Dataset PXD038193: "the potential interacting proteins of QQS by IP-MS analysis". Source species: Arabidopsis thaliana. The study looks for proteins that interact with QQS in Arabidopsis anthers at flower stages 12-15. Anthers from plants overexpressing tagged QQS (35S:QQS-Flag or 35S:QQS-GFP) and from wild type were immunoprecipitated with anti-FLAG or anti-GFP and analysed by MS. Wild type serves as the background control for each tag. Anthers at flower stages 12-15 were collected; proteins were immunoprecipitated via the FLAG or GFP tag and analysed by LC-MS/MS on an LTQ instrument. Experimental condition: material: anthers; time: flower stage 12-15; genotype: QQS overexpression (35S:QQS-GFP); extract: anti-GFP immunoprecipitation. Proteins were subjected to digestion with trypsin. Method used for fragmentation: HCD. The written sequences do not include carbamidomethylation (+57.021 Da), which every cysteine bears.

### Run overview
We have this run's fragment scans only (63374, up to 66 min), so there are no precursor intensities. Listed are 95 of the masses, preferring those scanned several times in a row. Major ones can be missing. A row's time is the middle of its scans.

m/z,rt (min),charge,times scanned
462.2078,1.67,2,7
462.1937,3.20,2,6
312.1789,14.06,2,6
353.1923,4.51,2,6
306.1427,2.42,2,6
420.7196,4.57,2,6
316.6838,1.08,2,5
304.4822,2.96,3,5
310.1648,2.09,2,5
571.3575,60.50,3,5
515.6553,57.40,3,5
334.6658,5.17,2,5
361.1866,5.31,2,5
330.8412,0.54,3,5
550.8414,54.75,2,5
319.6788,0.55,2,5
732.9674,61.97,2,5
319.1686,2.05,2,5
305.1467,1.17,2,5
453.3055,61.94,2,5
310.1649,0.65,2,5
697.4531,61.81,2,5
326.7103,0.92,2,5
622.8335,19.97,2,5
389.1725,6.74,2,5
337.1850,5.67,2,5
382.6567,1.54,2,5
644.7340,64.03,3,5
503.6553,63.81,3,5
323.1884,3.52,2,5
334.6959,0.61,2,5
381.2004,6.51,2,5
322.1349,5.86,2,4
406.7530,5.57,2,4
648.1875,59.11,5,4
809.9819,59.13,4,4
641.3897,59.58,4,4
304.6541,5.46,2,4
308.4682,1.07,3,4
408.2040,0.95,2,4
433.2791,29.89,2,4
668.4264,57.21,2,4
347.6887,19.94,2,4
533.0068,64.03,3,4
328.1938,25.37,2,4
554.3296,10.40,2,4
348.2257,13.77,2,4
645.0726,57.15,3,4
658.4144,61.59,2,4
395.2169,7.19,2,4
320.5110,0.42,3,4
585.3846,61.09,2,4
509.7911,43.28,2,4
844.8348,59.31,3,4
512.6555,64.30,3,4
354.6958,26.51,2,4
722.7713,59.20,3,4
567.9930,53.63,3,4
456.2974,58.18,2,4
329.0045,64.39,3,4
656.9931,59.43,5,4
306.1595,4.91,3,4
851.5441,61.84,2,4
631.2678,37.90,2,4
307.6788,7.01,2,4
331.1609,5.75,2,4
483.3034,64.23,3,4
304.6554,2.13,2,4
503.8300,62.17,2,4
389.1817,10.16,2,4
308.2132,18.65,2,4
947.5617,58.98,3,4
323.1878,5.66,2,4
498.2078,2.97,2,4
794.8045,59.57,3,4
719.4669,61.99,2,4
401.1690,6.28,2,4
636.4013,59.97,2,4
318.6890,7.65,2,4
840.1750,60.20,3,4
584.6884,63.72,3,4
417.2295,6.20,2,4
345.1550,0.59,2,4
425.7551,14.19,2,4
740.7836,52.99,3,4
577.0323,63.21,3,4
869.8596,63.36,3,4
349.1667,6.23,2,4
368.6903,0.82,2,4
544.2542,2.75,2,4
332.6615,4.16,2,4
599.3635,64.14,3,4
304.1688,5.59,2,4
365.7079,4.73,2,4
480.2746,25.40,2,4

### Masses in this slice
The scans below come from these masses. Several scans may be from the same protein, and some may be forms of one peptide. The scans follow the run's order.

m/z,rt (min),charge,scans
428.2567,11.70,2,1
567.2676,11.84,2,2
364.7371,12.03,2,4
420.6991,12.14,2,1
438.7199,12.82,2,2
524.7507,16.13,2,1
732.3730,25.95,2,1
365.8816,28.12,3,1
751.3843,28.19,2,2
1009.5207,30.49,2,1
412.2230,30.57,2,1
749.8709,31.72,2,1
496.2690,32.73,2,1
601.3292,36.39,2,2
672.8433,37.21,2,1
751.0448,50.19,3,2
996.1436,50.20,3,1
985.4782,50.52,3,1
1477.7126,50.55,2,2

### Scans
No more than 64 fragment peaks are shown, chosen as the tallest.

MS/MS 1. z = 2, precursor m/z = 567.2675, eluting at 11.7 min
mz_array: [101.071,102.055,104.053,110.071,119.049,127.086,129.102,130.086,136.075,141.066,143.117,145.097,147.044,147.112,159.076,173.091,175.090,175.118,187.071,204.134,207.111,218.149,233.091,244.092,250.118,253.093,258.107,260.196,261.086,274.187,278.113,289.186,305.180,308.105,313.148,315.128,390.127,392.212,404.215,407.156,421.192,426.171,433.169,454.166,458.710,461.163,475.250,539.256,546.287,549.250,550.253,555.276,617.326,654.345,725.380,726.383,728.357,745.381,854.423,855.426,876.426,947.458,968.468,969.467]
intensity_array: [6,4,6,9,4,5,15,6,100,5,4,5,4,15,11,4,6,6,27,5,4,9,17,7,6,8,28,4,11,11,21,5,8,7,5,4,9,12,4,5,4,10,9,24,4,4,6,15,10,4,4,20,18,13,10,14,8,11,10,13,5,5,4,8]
Fragment annotation:
- 101.071: imm. Q
- 102.055: imm. E
- 104.053: imm. M
- 129.102: y1-H2O
- 130.086: y1-NH3
- 147.112: y1
- 159.076: a2
- 187.071: b2
- 218.149: y2
- 258.107: b3
- 289.186: y3
- 404.215: y4
- 475.250: y5
- 546.287: y6
- 617.326: y7
- 728.357: y8-NH3
- 745.381: y8
- 876.426: y9
- 947.458: y10
Sequence: GEAMQAAADAAK 99%
Protein: hypothetical protein (AN1_LOCUS9423, A0A5S9X2M9)

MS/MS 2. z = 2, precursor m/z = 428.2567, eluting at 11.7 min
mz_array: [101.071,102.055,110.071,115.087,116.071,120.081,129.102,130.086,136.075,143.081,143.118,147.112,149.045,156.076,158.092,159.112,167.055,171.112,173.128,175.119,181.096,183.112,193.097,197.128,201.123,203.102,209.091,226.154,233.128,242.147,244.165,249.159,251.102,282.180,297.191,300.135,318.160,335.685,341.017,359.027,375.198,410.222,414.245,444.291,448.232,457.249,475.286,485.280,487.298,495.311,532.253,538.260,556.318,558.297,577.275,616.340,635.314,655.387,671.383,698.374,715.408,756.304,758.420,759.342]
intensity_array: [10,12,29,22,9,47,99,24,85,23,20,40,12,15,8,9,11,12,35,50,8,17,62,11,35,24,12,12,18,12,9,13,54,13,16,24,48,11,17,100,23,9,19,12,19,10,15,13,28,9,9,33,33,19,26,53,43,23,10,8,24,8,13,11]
Fragment annotation:
- 158.092: y1-NH3
- 173.128: a2
- 175.119: y1
- 183.112: b2-H2O
- 201.123: b2
- 282.180: b3-H2O
- 414.245: y4
- 485.280: y5
- 556.318: y6
- 655.387: y7
Sequence: VTVAAPAAR 99%
Protein: UPF0235 protein At5g63440 (At5g63440, Q8GWQ6)

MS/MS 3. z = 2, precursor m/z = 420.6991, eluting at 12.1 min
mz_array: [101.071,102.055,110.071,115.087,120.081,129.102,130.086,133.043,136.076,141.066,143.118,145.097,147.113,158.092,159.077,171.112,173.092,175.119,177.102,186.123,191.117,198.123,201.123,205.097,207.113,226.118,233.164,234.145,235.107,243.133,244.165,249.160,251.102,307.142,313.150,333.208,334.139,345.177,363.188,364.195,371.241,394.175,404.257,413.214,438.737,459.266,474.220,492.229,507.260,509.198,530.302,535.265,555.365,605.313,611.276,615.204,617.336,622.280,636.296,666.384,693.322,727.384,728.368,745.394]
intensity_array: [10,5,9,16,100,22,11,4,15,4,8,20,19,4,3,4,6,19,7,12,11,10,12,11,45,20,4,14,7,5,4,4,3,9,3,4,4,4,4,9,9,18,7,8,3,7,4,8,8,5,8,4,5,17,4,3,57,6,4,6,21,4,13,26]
Fragment annotation:
- 102.055: imm. E
- 120.081: imm. F
- 129.102: y1-H2O
- 130.086: y1-NH3
- 133.043: imm. C(cam)
- 147.113: y1
- 177.102: a2
- 205.097: b2
- 307.142: y2
- 334.139: b3
- 394.175: y3
- 507.260: y4
- 636.296: y5
- 693.322: y6
Sequence: FGEISCK 99%
Protein: Translation initiation factor eIF2B subunit alpha (AT9943_LOCUS3848, A0A7G2DXR9)

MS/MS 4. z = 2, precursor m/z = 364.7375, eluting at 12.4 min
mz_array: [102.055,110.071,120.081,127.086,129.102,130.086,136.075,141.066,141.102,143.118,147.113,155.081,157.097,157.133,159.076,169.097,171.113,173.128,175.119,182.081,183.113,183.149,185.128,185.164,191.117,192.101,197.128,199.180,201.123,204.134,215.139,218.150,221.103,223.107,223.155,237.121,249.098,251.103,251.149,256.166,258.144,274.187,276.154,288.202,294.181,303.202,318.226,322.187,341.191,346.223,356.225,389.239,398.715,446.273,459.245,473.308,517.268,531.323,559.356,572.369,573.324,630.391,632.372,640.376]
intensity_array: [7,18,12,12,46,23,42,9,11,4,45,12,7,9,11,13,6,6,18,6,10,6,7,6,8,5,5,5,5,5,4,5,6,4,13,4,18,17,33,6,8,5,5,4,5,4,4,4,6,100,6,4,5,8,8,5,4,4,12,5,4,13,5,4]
Fragment annotation:
- 129.102: a2
- 130.086: y1-NH3
- 147.113: y1
- 157.097: b2
- 201.123: y2-NH3
- 218.150: y2
- 256.166: b3
- 356.225: precursor-NH3++
- 473.308: y5
Sequence: GVVGVVAK 35%
Protein: Protein DEFECTIVE IN MERISTEM SILENCING 3 (DMS3, Q94A79), if the peptide is right

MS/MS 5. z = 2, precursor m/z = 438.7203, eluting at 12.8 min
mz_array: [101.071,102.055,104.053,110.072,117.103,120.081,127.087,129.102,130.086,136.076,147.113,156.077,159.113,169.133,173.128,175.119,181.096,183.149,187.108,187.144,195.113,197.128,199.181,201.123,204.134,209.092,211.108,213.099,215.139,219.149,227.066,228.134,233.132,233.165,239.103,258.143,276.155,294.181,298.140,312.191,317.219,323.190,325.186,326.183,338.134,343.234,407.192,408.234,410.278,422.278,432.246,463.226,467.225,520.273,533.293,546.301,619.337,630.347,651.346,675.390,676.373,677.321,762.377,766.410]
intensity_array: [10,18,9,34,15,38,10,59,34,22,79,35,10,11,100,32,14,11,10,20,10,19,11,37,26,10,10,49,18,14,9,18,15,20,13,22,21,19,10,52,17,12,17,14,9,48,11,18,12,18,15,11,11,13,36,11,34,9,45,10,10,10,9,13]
Fragment annotation:
- 102.055: a1
- 129.102: y1-H2O
- 130.086: y1-NH3
- 147.113: y1
- 187.108: y2-NH3
- 204.134: y2
- 227.066: b2-H2O
- 258.143: y5-H2O++
- 317.219: y3
- 432.246: y4
- 533.293: y5
Sequence: EDVTDLGK 90%
Protein: Large ribosomal subunit protein bL9c (RPL9, P25864)

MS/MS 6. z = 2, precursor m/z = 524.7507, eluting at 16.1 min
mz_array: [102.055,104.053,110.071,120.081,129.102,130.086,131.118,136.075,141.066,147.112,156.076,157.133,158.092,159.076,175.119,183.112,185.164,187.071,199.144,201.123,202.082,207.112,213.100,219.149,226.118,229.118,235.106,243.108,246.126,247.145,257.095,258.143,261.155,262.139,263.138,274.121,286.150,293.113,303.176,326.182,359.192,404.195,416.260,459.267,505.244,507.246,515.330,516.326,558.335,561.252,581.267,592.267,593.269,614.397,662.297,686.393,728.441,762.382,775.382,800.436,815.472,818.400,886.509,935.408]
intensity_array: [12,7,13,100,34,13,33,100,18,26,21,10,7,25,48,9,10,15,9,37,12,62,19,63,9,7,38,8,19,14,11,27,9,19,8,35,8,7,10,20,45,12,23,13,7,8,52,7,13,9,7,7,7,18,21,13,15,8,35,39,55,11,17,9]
Fragment annotation:
- 129.102: y1-H2O
- 130.086: y1-NH3
- 147.112: y1
- 246.126: a2
- 262.139: y2
- 274.121: b2
- 359.192: y3
- 561.252: y5
- 662.297: y6
- 775.382: y7
- 935.408: y8
Sequence: LCLTSDPDK 99%
Protein: C2 domain-containing protein (Q9FJ58)

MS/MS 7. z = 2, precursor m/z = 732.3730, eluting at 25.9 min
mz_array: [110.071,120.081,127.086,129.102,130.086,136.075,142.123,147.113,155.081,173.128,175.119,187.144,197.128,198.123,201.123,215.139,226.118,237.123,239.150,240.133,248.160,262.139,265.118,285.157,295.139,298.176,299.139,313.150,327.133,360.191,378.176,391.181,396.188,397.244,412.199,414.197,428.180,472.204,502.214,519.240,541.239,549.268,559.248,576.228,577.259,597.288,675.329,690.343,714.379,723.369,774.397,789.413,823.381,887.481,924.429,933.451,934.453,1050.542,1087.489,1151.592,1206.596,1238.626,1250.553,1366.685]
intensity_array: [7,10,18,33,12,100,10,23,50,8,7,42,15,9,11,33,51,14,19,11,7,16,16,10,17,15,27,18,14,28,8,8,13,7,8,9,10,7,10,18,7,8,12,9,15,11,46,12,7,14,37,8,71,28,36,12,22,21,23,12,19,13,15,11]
Fragment annotation:
- 127.086: a2
- 129.102: y1-H2O
- 130.086: y1-NH3
- 136.075: imm. Y
- 147.113: y1
- 155.081: b2
- 198.123: a3
- 226.118: b3
- 237.123: int(TY-CO)
- 262.139: y2
- 265.118: int(TY)
- 285.157: a4
- 295.139: b4-H2O
- 313.150: b4
- 391.181: y3
- 396.188: b5-H2O
- 414.197: b5
- 472.204: int(VQED)
- 502.214: y4-NH3
- 519.240: y4
- 549.268: a6
- 559.248: b6-H2O
- 577.259: b6
- 675.329: y6
- 690.343: b7
- 723.369: precursor-H2O++
- 774.397: y7
- 789.413: b8
- 887.481: y8
- 1050.542: y9
- 1151.592: y10
- 1238.626: y11
- 1366.685: y13
Sequence: PGASTYIVGVQEDK 99%
Protein: Cysteine protease ATG4a (ATG4A, Q8S929) (or a close relative)

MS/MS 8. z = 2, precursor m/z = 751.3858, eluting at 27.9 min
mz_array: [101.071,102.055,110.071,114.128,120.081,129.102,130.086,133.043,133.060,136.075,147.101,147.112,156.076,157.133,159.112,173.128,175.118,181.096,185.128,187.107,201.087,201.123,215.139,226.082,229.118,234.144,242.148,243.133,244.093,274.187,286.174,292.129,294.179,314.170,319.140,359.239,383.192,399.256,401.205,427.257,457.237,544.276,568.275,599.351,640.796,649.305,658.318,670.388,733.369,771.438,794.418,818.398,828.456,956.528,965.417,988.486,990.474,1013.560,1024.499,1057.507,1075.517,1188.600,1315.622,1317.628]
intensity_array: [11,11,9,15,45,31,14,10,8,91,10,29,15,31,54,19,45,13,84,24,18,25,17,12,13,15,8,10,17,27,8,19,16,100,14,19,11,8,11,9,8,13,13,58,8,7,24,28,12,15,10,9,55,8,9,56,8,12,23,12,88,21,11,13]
Fragment annotation:
- 102.055: imm. E
- 133.043: imm. C(cam)
- 157.133: a2
- 173.128: int(LS-CO)
- 175.118: y1
- 185.128: b2
- 201.087: int(AE)
- 201.123: int(LS)
- 215.139: int(EL-CO)
- 229.118: int(VE)
- 243.133: int(EL)
- 274.187: y2
- 286.174: a3
- 314.170: b3
- 399.256: a4
- 401.205: int(AELS)
- 427.257: b4
- 599.351: y5
- 670.388: y6
- 771.438: y7
- 828.456: y8
- 988.486: y9
- 1057.507: y10-H2O
- 1075.517: y10
- 1188.600: y11
Sequence: IAELSCGTAPVEVR 99%
Protein: Chromatin modification-related protein EAF1 A (EAF1A, F4J7T3) (or a close relative)

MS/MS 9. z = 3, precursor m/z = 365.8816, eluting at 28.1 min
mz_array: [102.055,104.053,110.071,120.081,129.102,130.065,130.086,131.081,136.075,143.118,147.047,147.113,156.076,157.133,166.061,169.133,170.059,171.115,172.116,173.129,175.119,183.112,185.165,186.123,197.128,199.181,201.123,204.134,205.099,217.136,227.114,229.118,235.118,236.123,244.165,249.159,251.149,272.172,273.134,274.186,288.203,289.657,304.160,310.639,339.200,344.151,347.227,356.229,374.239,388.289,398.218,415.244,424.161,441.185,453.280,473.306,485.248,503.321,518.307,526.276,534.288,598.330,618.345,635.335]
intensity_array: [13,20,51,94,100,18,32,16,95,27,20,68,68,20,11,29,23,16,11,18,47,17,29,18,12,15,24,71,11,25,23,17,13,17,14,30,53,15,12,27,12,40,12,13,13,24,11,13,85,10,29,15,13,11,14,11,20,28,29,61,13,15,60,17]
Fragment annotation:
- 110.071: imm. H
- 120.081: imm. F
- 129.102: y1-H2O
- 130.086: y1-NH3
- 147.113: y1
- 186.123: y2-H2O
- 204.134: y2
- 251.149: b2
- 356.229: y4-H2O
- 374.239: y4
- 398.218: b3
- 473.306: y5
- 526.276: b4
Sequence: LHFQPVGLGK 99%
Protein: Ribosomal protein L18e/L15 superfamily protein (MUB3.19, Q9FLF3)

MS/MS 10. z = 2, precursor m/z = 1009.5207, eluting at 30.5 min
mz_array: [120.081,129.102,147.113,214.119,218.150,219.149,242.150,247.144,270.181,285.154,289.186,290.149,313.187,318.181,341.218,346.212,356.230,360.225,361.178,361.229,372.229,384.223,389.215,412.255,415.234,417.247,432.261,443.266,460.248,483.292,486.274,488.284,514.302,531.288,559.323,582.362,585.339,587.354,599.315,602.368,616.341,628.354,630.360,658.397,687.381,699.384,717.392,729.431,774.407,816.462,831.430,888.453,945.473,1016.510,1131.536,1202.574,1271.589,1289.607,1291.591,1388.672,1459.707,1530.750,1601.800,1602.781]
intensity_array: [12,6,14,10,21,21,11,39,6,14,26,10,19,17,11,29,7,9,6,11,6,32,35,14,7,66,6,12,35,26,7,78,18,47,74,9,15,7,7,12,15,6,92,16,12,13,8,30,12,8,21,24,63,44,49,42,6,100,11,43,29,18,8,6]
Fragment annotation:
- 120.081: imm. F
- 129.102: y1-H2O
- 147.113: y1
- 214.119: int(AAA)
- 218.150: y2
- 219.149: a2
- 242.150: int(VAA)
- 247.144: b2
- 270.181: int(VVA)
- 285.154: int(AAAA)
- 289.186: y3
- 313.187: int(VAAA)
- 341.218: int(VVAA)
- 346.212: b3
- 360.225: y4
- 417.247: b4
- 488.284: b5
- 559.323: b6
- 599.315: y7-NH3
- 602.368: a7
- 616.341: y7
- 630.360: b7
- 687.381: y8
- 729.431: b8
- 774.407: y9
- 816.462: b9
- 831.430: y10
- 888.453: y11
- 945.473: y12
- 1016.510: y13
- 1131.536: y14
- 1202.574: y15
- 1271.589: y16-H2O
- 1289.607: y16
- 1388.672: y17
- 1459.707: y18
- 1530.750: b18
- 1601.800: b19
Sequence: FVVAAAAVSADAGGGSAQAGAAAK 99%
Protein: Large ribosomal subunit protein uL10x (RPP0C, P57691)

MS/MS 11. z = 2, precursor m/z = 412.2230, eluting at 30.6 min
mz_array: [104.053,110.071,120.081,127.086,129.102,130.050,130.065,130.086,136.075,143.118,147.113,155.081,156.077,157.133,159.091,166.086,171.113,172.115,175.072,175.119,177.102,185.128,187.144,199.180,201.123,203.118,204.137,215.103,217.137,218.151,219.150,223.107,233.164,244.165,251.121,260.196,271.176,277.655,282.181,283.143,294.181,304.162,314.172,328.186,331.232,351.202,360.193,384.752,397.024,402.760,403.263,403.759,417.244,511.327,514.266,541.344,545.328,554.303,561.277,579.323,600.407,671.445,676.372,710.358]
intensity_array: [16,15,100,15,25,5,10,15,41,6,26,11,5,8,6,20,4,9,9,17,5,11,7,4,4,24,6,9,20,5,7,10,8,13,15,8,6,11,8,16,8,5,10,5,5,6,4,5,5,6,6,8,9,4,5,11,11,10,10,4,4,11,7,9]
Fragment annotation:
- 104.053: imm. M
- 120.081: imm. F
- 129.102: y1-H2O
- 130.086: y1-NH3
- 147.113: y1
- 201.123: y2-NH3
- 218.151: y2
- 251.121: a2
- 328.186: int(VDL)
- 331.232: y3
- 545.328: y5
- 676.372: y6
Sequence: FMVDLAK 80%
Protein: Protein SPIRRIG (SPI, F4HZB2) (or a close relative), if the peptide is right

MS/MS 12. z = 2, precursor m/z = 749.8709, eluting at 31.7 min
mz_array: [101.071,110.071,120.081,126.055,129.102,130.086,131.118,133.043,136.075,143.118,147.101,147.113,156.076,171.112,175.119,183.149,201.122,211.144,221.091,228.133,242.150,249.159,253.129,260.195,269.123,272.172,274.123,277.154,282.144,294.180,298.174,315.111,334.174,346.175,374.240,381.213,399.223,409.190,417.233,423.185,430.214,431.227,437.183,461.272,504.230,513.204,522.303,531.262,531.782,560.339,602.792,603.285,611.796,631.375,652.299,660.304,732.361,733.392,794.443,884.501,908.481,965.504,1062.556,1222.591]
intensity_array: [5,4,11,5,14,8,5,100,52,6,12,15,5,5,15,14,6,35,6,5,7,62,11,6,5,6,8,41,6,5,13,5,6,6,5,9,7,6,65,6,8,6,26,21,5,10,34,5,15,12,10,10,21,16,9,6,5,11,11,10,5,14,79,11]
Fragment annotation:
- 129.102: y1-H2O
- 130.086: y1-NH3
- 133.043: imm. C(cam)
- 136.075: imm. Y
- 143.118: int(AV-CO)
- 147.113: y1
- 171.112: int(AV)
- 228.133: int(GGL)
- 249.159: a2
- 260.195: y2
- 269.123: int(PGN)
- 274.123: int(LC)
- 277.154: b2
- 315.111: int(CPG)
- 334.174: int(YAV)
- 374.240: y4
- 409.190: a3
- 437.183: b3
- 461.272: y5
- 531.782: y11++
- 560.339: y6
- 602.792: y12-H2O++
- 603.285: y12-NH3++
- 611.796: y12++
- 631.375: y7
- 794.443: y8
- 908.481: y9
- 965.504: y10
- 1062.556: y11
- 1222.591: y12
Sequence: YLCPGNYAVSGGLK 99%
Protein: hypothetical protein (AN1_LOCUS9423, A0A5S9X2M9)

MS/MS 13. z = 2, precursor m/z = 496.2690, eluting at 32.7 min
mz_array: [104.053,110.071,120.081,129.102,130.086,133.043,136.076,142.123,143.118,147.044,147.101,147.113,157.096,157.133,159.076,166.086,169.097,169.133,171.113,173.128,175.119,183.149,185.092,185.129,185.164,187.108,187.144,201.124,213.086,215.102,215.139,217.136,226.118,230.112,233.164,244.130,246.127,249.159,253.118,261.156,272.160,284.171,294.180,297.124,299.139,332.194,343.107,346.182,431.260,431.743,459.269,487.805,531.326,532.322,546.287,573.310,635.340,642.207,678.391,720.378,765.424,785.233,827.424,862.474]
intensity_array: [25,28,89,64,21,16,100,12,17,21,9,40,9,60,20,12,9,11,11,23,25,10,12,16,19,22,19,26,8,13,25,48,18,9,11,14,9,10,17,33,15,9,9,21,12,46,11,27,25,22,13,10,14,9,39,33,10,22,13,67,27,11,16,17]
Fragment annotation:
- 120.081: imm. F
- 159.076: b2
- 175.119: y1
- 272.160: b3
- 346.182: y3
- 459.269: y4
- 573.310: y5
- 720.378: y6
Sequence: TGIFNLGNR 99%
Protein: Protein DEFECTIVE IN MERISTEM SILENCING 3 (DMS3, Q94A79)

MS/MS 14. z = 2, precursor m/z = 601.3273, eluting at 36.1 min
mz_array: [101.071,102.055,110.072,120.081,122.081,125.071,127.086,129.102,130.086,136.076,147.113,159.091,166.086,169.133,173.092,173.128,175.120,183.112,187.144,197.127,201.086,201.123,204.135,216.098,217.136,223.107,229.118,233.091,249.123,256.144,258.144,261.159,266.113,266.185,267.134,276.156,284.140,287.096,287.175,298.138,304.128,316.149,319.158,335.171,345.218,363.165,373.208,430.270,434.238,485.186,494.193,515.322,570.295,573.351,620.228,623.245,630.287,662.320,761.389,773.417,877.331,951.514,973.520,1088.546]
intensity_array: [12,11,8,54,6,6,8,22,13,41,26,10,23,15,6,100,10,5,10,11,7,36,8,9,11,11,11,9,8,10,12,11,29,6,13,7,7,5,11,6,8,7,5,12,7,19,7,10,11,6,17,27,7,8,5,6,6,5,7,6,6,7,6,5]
Fragment annotation:
- 101.071: imm. Q
- 129.102: y1-H2O
- 130.086: y1-NH3
- 147.113: y1
- 201.123: a2
- 204.135: y2
- 229.118: b2
- 298.138: b3-H2O
- 316.149: b3
- 319.158: y3
- 773.417: y7
- 973.520: y9
- 1088.546: y10
Sequence: IDSIQNVLDGK 99%
Protein: Protein SPIRRIG (SPI, F4HZB2)

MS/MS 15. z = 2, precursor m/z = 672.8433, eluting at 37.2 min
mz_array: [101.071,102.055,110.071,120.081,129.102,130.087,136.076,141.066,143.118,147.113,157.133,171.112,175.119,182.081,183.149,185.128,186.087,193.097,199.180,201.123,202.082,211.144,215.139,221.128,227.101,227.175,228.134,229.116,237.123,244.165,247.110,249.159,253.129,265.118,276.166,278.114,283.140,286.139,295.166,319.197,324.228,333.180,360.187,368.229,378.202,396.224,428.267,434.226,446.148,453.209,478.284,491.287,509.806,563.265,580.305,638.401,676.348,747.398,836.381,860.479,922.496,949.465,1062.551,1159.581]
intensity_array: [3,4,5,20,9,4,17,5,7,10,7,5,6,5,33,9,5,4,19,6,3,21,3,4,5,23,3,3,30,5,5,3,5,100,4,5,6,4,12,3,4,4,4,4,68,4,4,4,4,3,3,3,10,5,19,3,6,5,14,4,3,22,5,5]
Fragment annotation:
- 102.055: imm. E
- 129.102: y1-H2O
- 130.087: y1-NH3
- 147.113: y1
- 186.087: b3
- 283.140: b4
- 319.197: y3
- 368.229: a5
- 396.224: b5
- 434.226: y4
- 563.265: y5
- 580.305: y10++
- 676.348: y6
- 836.381: y7
- 949.465: y8
- 1062.551: y9
Sequence: GGAPILCIEDATK 99%
Protein: Cysteine protease ATG4a (ATG4A, Q8S929)

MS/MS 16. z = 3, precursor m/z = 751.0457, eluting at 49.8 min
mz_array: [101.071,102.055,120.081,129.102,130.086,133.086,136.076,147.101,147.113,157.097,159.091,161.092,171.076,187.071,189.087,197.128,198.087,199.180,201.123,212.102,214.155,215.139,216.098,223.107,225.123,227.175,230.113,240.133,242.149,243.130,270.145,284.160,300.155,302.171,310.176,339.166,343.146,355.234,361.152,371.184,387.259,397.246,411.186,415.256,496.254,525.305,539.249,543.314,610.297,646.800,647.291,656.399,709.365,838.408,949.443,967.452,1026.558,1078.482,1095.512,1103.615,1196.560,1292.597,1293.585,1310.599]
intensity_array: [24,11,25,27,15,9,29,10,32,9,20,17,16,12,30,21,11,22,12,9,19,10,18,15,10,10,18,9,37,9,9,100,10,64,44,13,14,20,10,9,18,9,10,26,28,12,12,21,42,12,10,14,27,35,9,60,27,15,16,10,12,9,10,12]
Fragment annotation:
- 101.071: imm. Q
- 102.055: imm. E
- 129.102: y1-H2O
- 130.086: y1-NH3
- 136.076: imm. Y
- 147.113: y1
- 157.097: int(GV)
- 159.091: imm. W
- 161.092: a2
- 171.076: b2-H2O
- 187.071: int(EG)
- 189.087: b2
- 198.087: int(NT-H2O)
- 199.180: int(LI-CO)
- 201.123: int(SL)
- 212.102: int(TQ-H2O)
- 214.155: int(IQ-CO)
- 216.098: int(NT)
- 227.175: int(LI)
- 230.113: int(TQ)
- 242.149: int(IQ)
- 284.160: b3-H2O
- 300.155: int(IEG)
- 302.171: b3
- 310.176: y2
- 355.234: int(LIQ)
- 387.259: a4
- 397.246: b4-H2O
- 415.256: b4
- 496.254: y3
- 525.305: b5-H2O
- 539.249: y8-H2O++
- 543.314: b5
- 610.297: y4
- 646.800: y10-H2O++
- 647.291: y10-NH3++
- 656.399: b6
- 709.365: y5
- 838.408: y6
- 949.443: y7-H2O
- 967.452: y7
- 1078.482: y8-NH3
- 1095.512: y8
- 1196.560: y9
- 1292.597: y10-H2O
- 1293.585: y10-NH3
- 1310.599: y10
Sequence: TSLIQIEGVNTQEEVNWYK 99%
Protein: Large ribosomal subunit protein eL33z (RPL35AB, Q9FZH0)

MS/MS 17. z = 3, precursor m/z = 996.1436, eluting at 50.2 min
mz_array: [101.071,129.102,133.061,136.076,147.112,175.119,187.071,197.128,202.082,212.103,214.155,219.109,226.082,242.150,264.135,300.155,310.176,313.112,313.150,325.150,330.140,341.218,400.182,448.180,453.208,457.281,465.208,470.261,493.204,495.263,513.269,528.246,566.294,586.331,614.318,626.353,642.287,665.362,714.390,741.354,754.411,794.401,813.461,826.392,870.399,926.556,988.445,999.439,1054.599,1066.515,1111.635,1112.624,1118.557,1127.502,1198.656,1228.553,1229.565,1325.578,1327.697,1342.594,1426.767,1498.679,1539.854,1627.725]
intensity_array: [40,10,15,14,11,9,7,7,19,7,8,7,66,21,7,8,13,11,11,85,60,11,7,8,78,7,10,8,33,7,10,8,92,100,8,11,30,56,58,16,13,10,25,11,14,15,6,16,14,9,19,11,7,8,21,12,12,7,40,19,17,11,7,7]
Fragment annotation:
- 101.071: imm. Q
- 129.102: y1-H2O
- 136.076: imm. Y
- 147.112: y1
- 202.082: b2
- 300.155: int(IEG)
- 310.176: y2
- 313.112: b3-NH3
- 313.150: int(PNT)
- 330.140: b3
- 400.182: int(PNTS)
- 465.208: a4
- 493.204: b4
- 513.269: int(PNTSL)
- 528.246: y3
- 626.353: int(PNTSLI)
- 642.287: y4
- 741.354: y5
- 870.399: y6
- 988.445: b9-NH3
- 999.439: y7
- 1118.557: b10
- 1127.502: y8
- 1228.553: y9
- 1229.565: y9 13C
- 1342.594: y10
- 1498.679: y12
- 1627.725: y13
Sequence: SNQYPNTSLIQIEGVNTQEEVNW[+31.9898]YK 90%
Protein: Large ribosomal subunit protein eL33z (RPL35AB, Q9FZH0)

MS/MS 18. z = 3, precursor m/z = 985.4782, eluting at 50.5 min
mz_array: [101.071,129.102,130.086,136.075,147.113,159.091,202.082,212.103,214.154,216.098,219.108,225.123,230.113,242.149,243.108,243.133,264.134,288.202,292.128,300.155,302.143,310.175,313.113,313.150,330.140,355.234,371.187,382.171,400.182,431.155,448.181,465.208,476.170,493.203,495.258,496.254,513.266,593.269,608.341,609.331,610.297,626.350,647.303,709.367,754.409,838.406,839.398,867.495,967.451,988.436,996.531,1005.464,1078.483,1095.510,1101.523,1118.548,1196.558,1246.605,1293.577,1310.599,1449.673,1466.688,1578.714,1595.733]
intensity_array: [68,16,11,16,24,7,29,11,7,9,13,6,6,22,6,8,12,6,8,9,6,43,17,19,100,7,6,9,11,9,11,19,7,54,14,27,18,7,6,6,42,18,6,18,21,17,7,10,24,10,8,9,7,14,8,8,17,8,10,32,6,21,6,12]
Against scan 17, this peptide measures about 32.00 Da lighter. The peaks in common include that scan's b2, b3, b4, b10, y1 and y2. Shifted by that mass: scan 17's y3 to 496.254, y4 to 610.297, y5 to 709.367, y6 to 838.406, y7 to 967.451.
Fragment annotation:
- 101.071: imm. Q
- 129.102: y1-H2O
- 130.086: y1-NH3
- 136.075: imm. Y
- 147.113: y1
- 159.091: imm. W
- 202.082: b2
- 212.103: int(PN)
- 214.154: int(IQ-CO)
- 216.098: int(NT)
- 225.123: int(IE-H2O)
- 230.113: int(TQ)
- 242.149: int(IQ)
- 243.108: int(NQ)
- 243.133: int(IE)
- 264.134: int(QY-CO)
- 292.128: int(QY)
- 300.155: int(IEG)
- 302.143: a3
- 310.175: y2
- 313.113: b3-NH3
- 313.150: int(PNT)
- 330.140: b3
- 355.234: int(LIQ)
- 400.182: int(PNTS)
- 465.208: a4
- 493.203: b4
- 496.254: y3
- 513.266: int(PNTSL)
- 593.269: y4-NH3
- 610.297: y4
- 626.350: int(PNTSLI)
- 709.367: y5
- 838.406: y6
- 967.451: y7
- 988.436: b9-NH3
- 1005.464: b9
- 1078.483: y8-NH3
- 1095.510: y8
- 1101.523: b10-NH3
- 1118.548: b10
- 1196.558: y9
- 1246.605: b11
- 1293.577: y10-NH3
- 1310.599: y10
- 1449.673: y12-NH3
- 1466.688: y12
- 1578.714: y13-NH3
- 1595.733: y13
Sequence: SNQYPNTSLIQIEGVNTQEEVNWYK 99%
Protein: Large ribosomal subunit protein eL33z (RPL35AB, Q9FZH0)

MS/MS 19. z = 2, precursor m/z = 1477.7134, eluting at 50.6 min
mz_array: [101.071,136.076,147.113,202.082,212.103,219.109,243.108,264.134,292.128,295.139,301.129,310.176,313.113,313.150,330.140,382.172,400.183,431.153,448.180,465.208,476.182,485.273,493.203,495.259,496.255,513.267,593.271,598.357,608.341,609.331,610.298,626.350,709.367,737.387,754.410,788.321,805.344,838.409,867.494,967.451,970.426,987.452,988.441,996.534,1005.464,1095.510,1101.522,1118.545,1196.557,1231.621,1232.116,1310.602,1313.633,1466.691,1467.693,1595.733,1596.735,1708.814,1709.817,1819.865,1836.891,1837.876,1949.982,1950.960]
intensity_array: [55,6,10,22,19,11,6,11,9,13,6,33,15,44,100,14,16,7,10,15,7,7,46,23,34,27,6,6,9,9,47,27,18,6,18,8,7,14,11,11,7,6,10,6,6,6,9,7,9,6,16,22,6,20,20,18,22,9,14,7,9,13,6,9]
The same neutral mass as scan 18, in a different charge state and at about the same time. Recurring here: that scan's y5, y6, y7, y8, y9, y10, y12 and y13.
Fragment annotation:
- 101.071: imm. Q
- 136.076: imm. Y
- 147.113: y1
- 202.082: b2
- 212.103: int(PN)
- 243.108: int(NQ)
- 264.134: int(QY-CO)
- 292.128: int(QY)
- 295.139: int(PNT-H2O)
- 301.129: int(NW)
- 310.176: y2
- 313.113: b3-NH3
- 313.150: int(PNT)
- 330.140: b3
- 400.183: int(PNTS)
- 465.208: a4
- 476.182: b4-NH3
- 493.203: b4
- 496.255: y3
- 513.267: int(PNTSL)
- 593.271: y4-NH3
- 610.298: y4
- 626.350: int(PNTSLI)
- 709.367: y5
- 788.321: b7-NH3
- 805.344: b7
- 838.409: y6
- 967.451: y7
- 987.452: b9-H2O
- 988.441: b9-NH3
- 1005.464: b9
- 1095.510: y8
- 1101.522: b10-NH3
- 1118.545: b10
- 1196.557: y9
- 1231.621: y21++
- 1232.116: y21++ 13C
- 1310.602: y10
- 1466.691: y12
- 1467.693: y12 13C
- 1595.733: y13
- 1596.735: y13 13C
- 1708.814: y14
- 1709.817: y14 13C
- 1836.891: y15
Sequence: SNQYPNTSLIQIEGVNTQEEVNWYK 99%
Protein: Large ribosomal subunit protein eL33z (RPL35AB, Q9FZH0)

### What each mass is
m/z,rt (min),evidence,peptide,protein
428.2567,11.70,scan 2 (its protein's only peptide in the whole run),VTVAAPAAR,At5g63440 (rests on one peptide)
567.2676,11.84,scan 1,GEAMQAAADAAK,hypothetical protein (A0A5S9X2M9)
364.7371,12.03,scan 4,GVVGVVAK (only a guess),"DMS3, if the peptide is right"
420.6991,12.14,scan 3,FGEISCK,Translation initiation factor eIF2B subunit alpha (A0A7G2DXR9)
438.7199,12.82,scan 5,EDVTDLGK,RPL9
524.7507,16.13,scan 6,LCLTSDPDK,C2 domain-containing protein (Q9FJ58)
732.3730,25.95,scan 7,PGASTYIVGVQEDK,ATG4A (or a close relative)
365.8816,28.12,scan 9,LHFQPVGLGK,MUB3.19
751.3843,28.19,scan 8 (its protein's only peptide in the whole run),IAELSCGTAPVEVR,EAF1A (or a close relative) (rests on one peptide)
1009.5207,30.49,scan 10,FVVAAAAVSADAGGGSAQAGAAAK,RPP0C
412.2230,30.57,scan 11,FMVDLAK (uncertain),"SPI (or a close relative), if the peptide is right"
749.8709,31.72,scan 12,YLCPGNYAVSGGLK,hypothetical protein (A0A5S9X2M9)
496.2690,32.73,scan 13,TGIFNLGNR,DMS3
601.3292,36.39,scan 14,IDSIQNVLDGK,SPI
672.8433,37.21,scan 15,GGAPILCIEDATK,ATG4A
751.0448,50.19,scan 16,TSLIQIEGVNTQEEVNWYK,RPL35AB
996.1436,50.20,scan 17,SNQYPNTSLIQIEGVNTQEEVNW[+31.9898]YK,RPL35AB
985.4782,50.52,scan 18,SNQYPNTSLIQIEGVNTQEEVNWYK,RPL35AB
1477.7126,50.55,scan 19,SNQYPNTSLIQIEGVNTQEEVNWYK,RPL35AB

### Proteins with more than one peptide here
- Scans 1 and 12: 2 peptides of hypothetical protein (AN1_LOCUS9423, A0A5S9X2M9). These scans cover residues 208-219 and 255-268 of its 393 residues.
- Scans 7 and 15: 2 peptides of Cysteine protease ATG4a (ATG4A, Q8S929). These scans cover residues 281-293 and 346-359 of its 467 residues. 1 of the peptides could also come from a close relative.
- Scans 16, 17, 18 and 19: 2 peptides of Large ribosomal subunit protein eL33z (RPL35AB, Q9FZH0). These scans cover residues 25-49 of its 111 residues.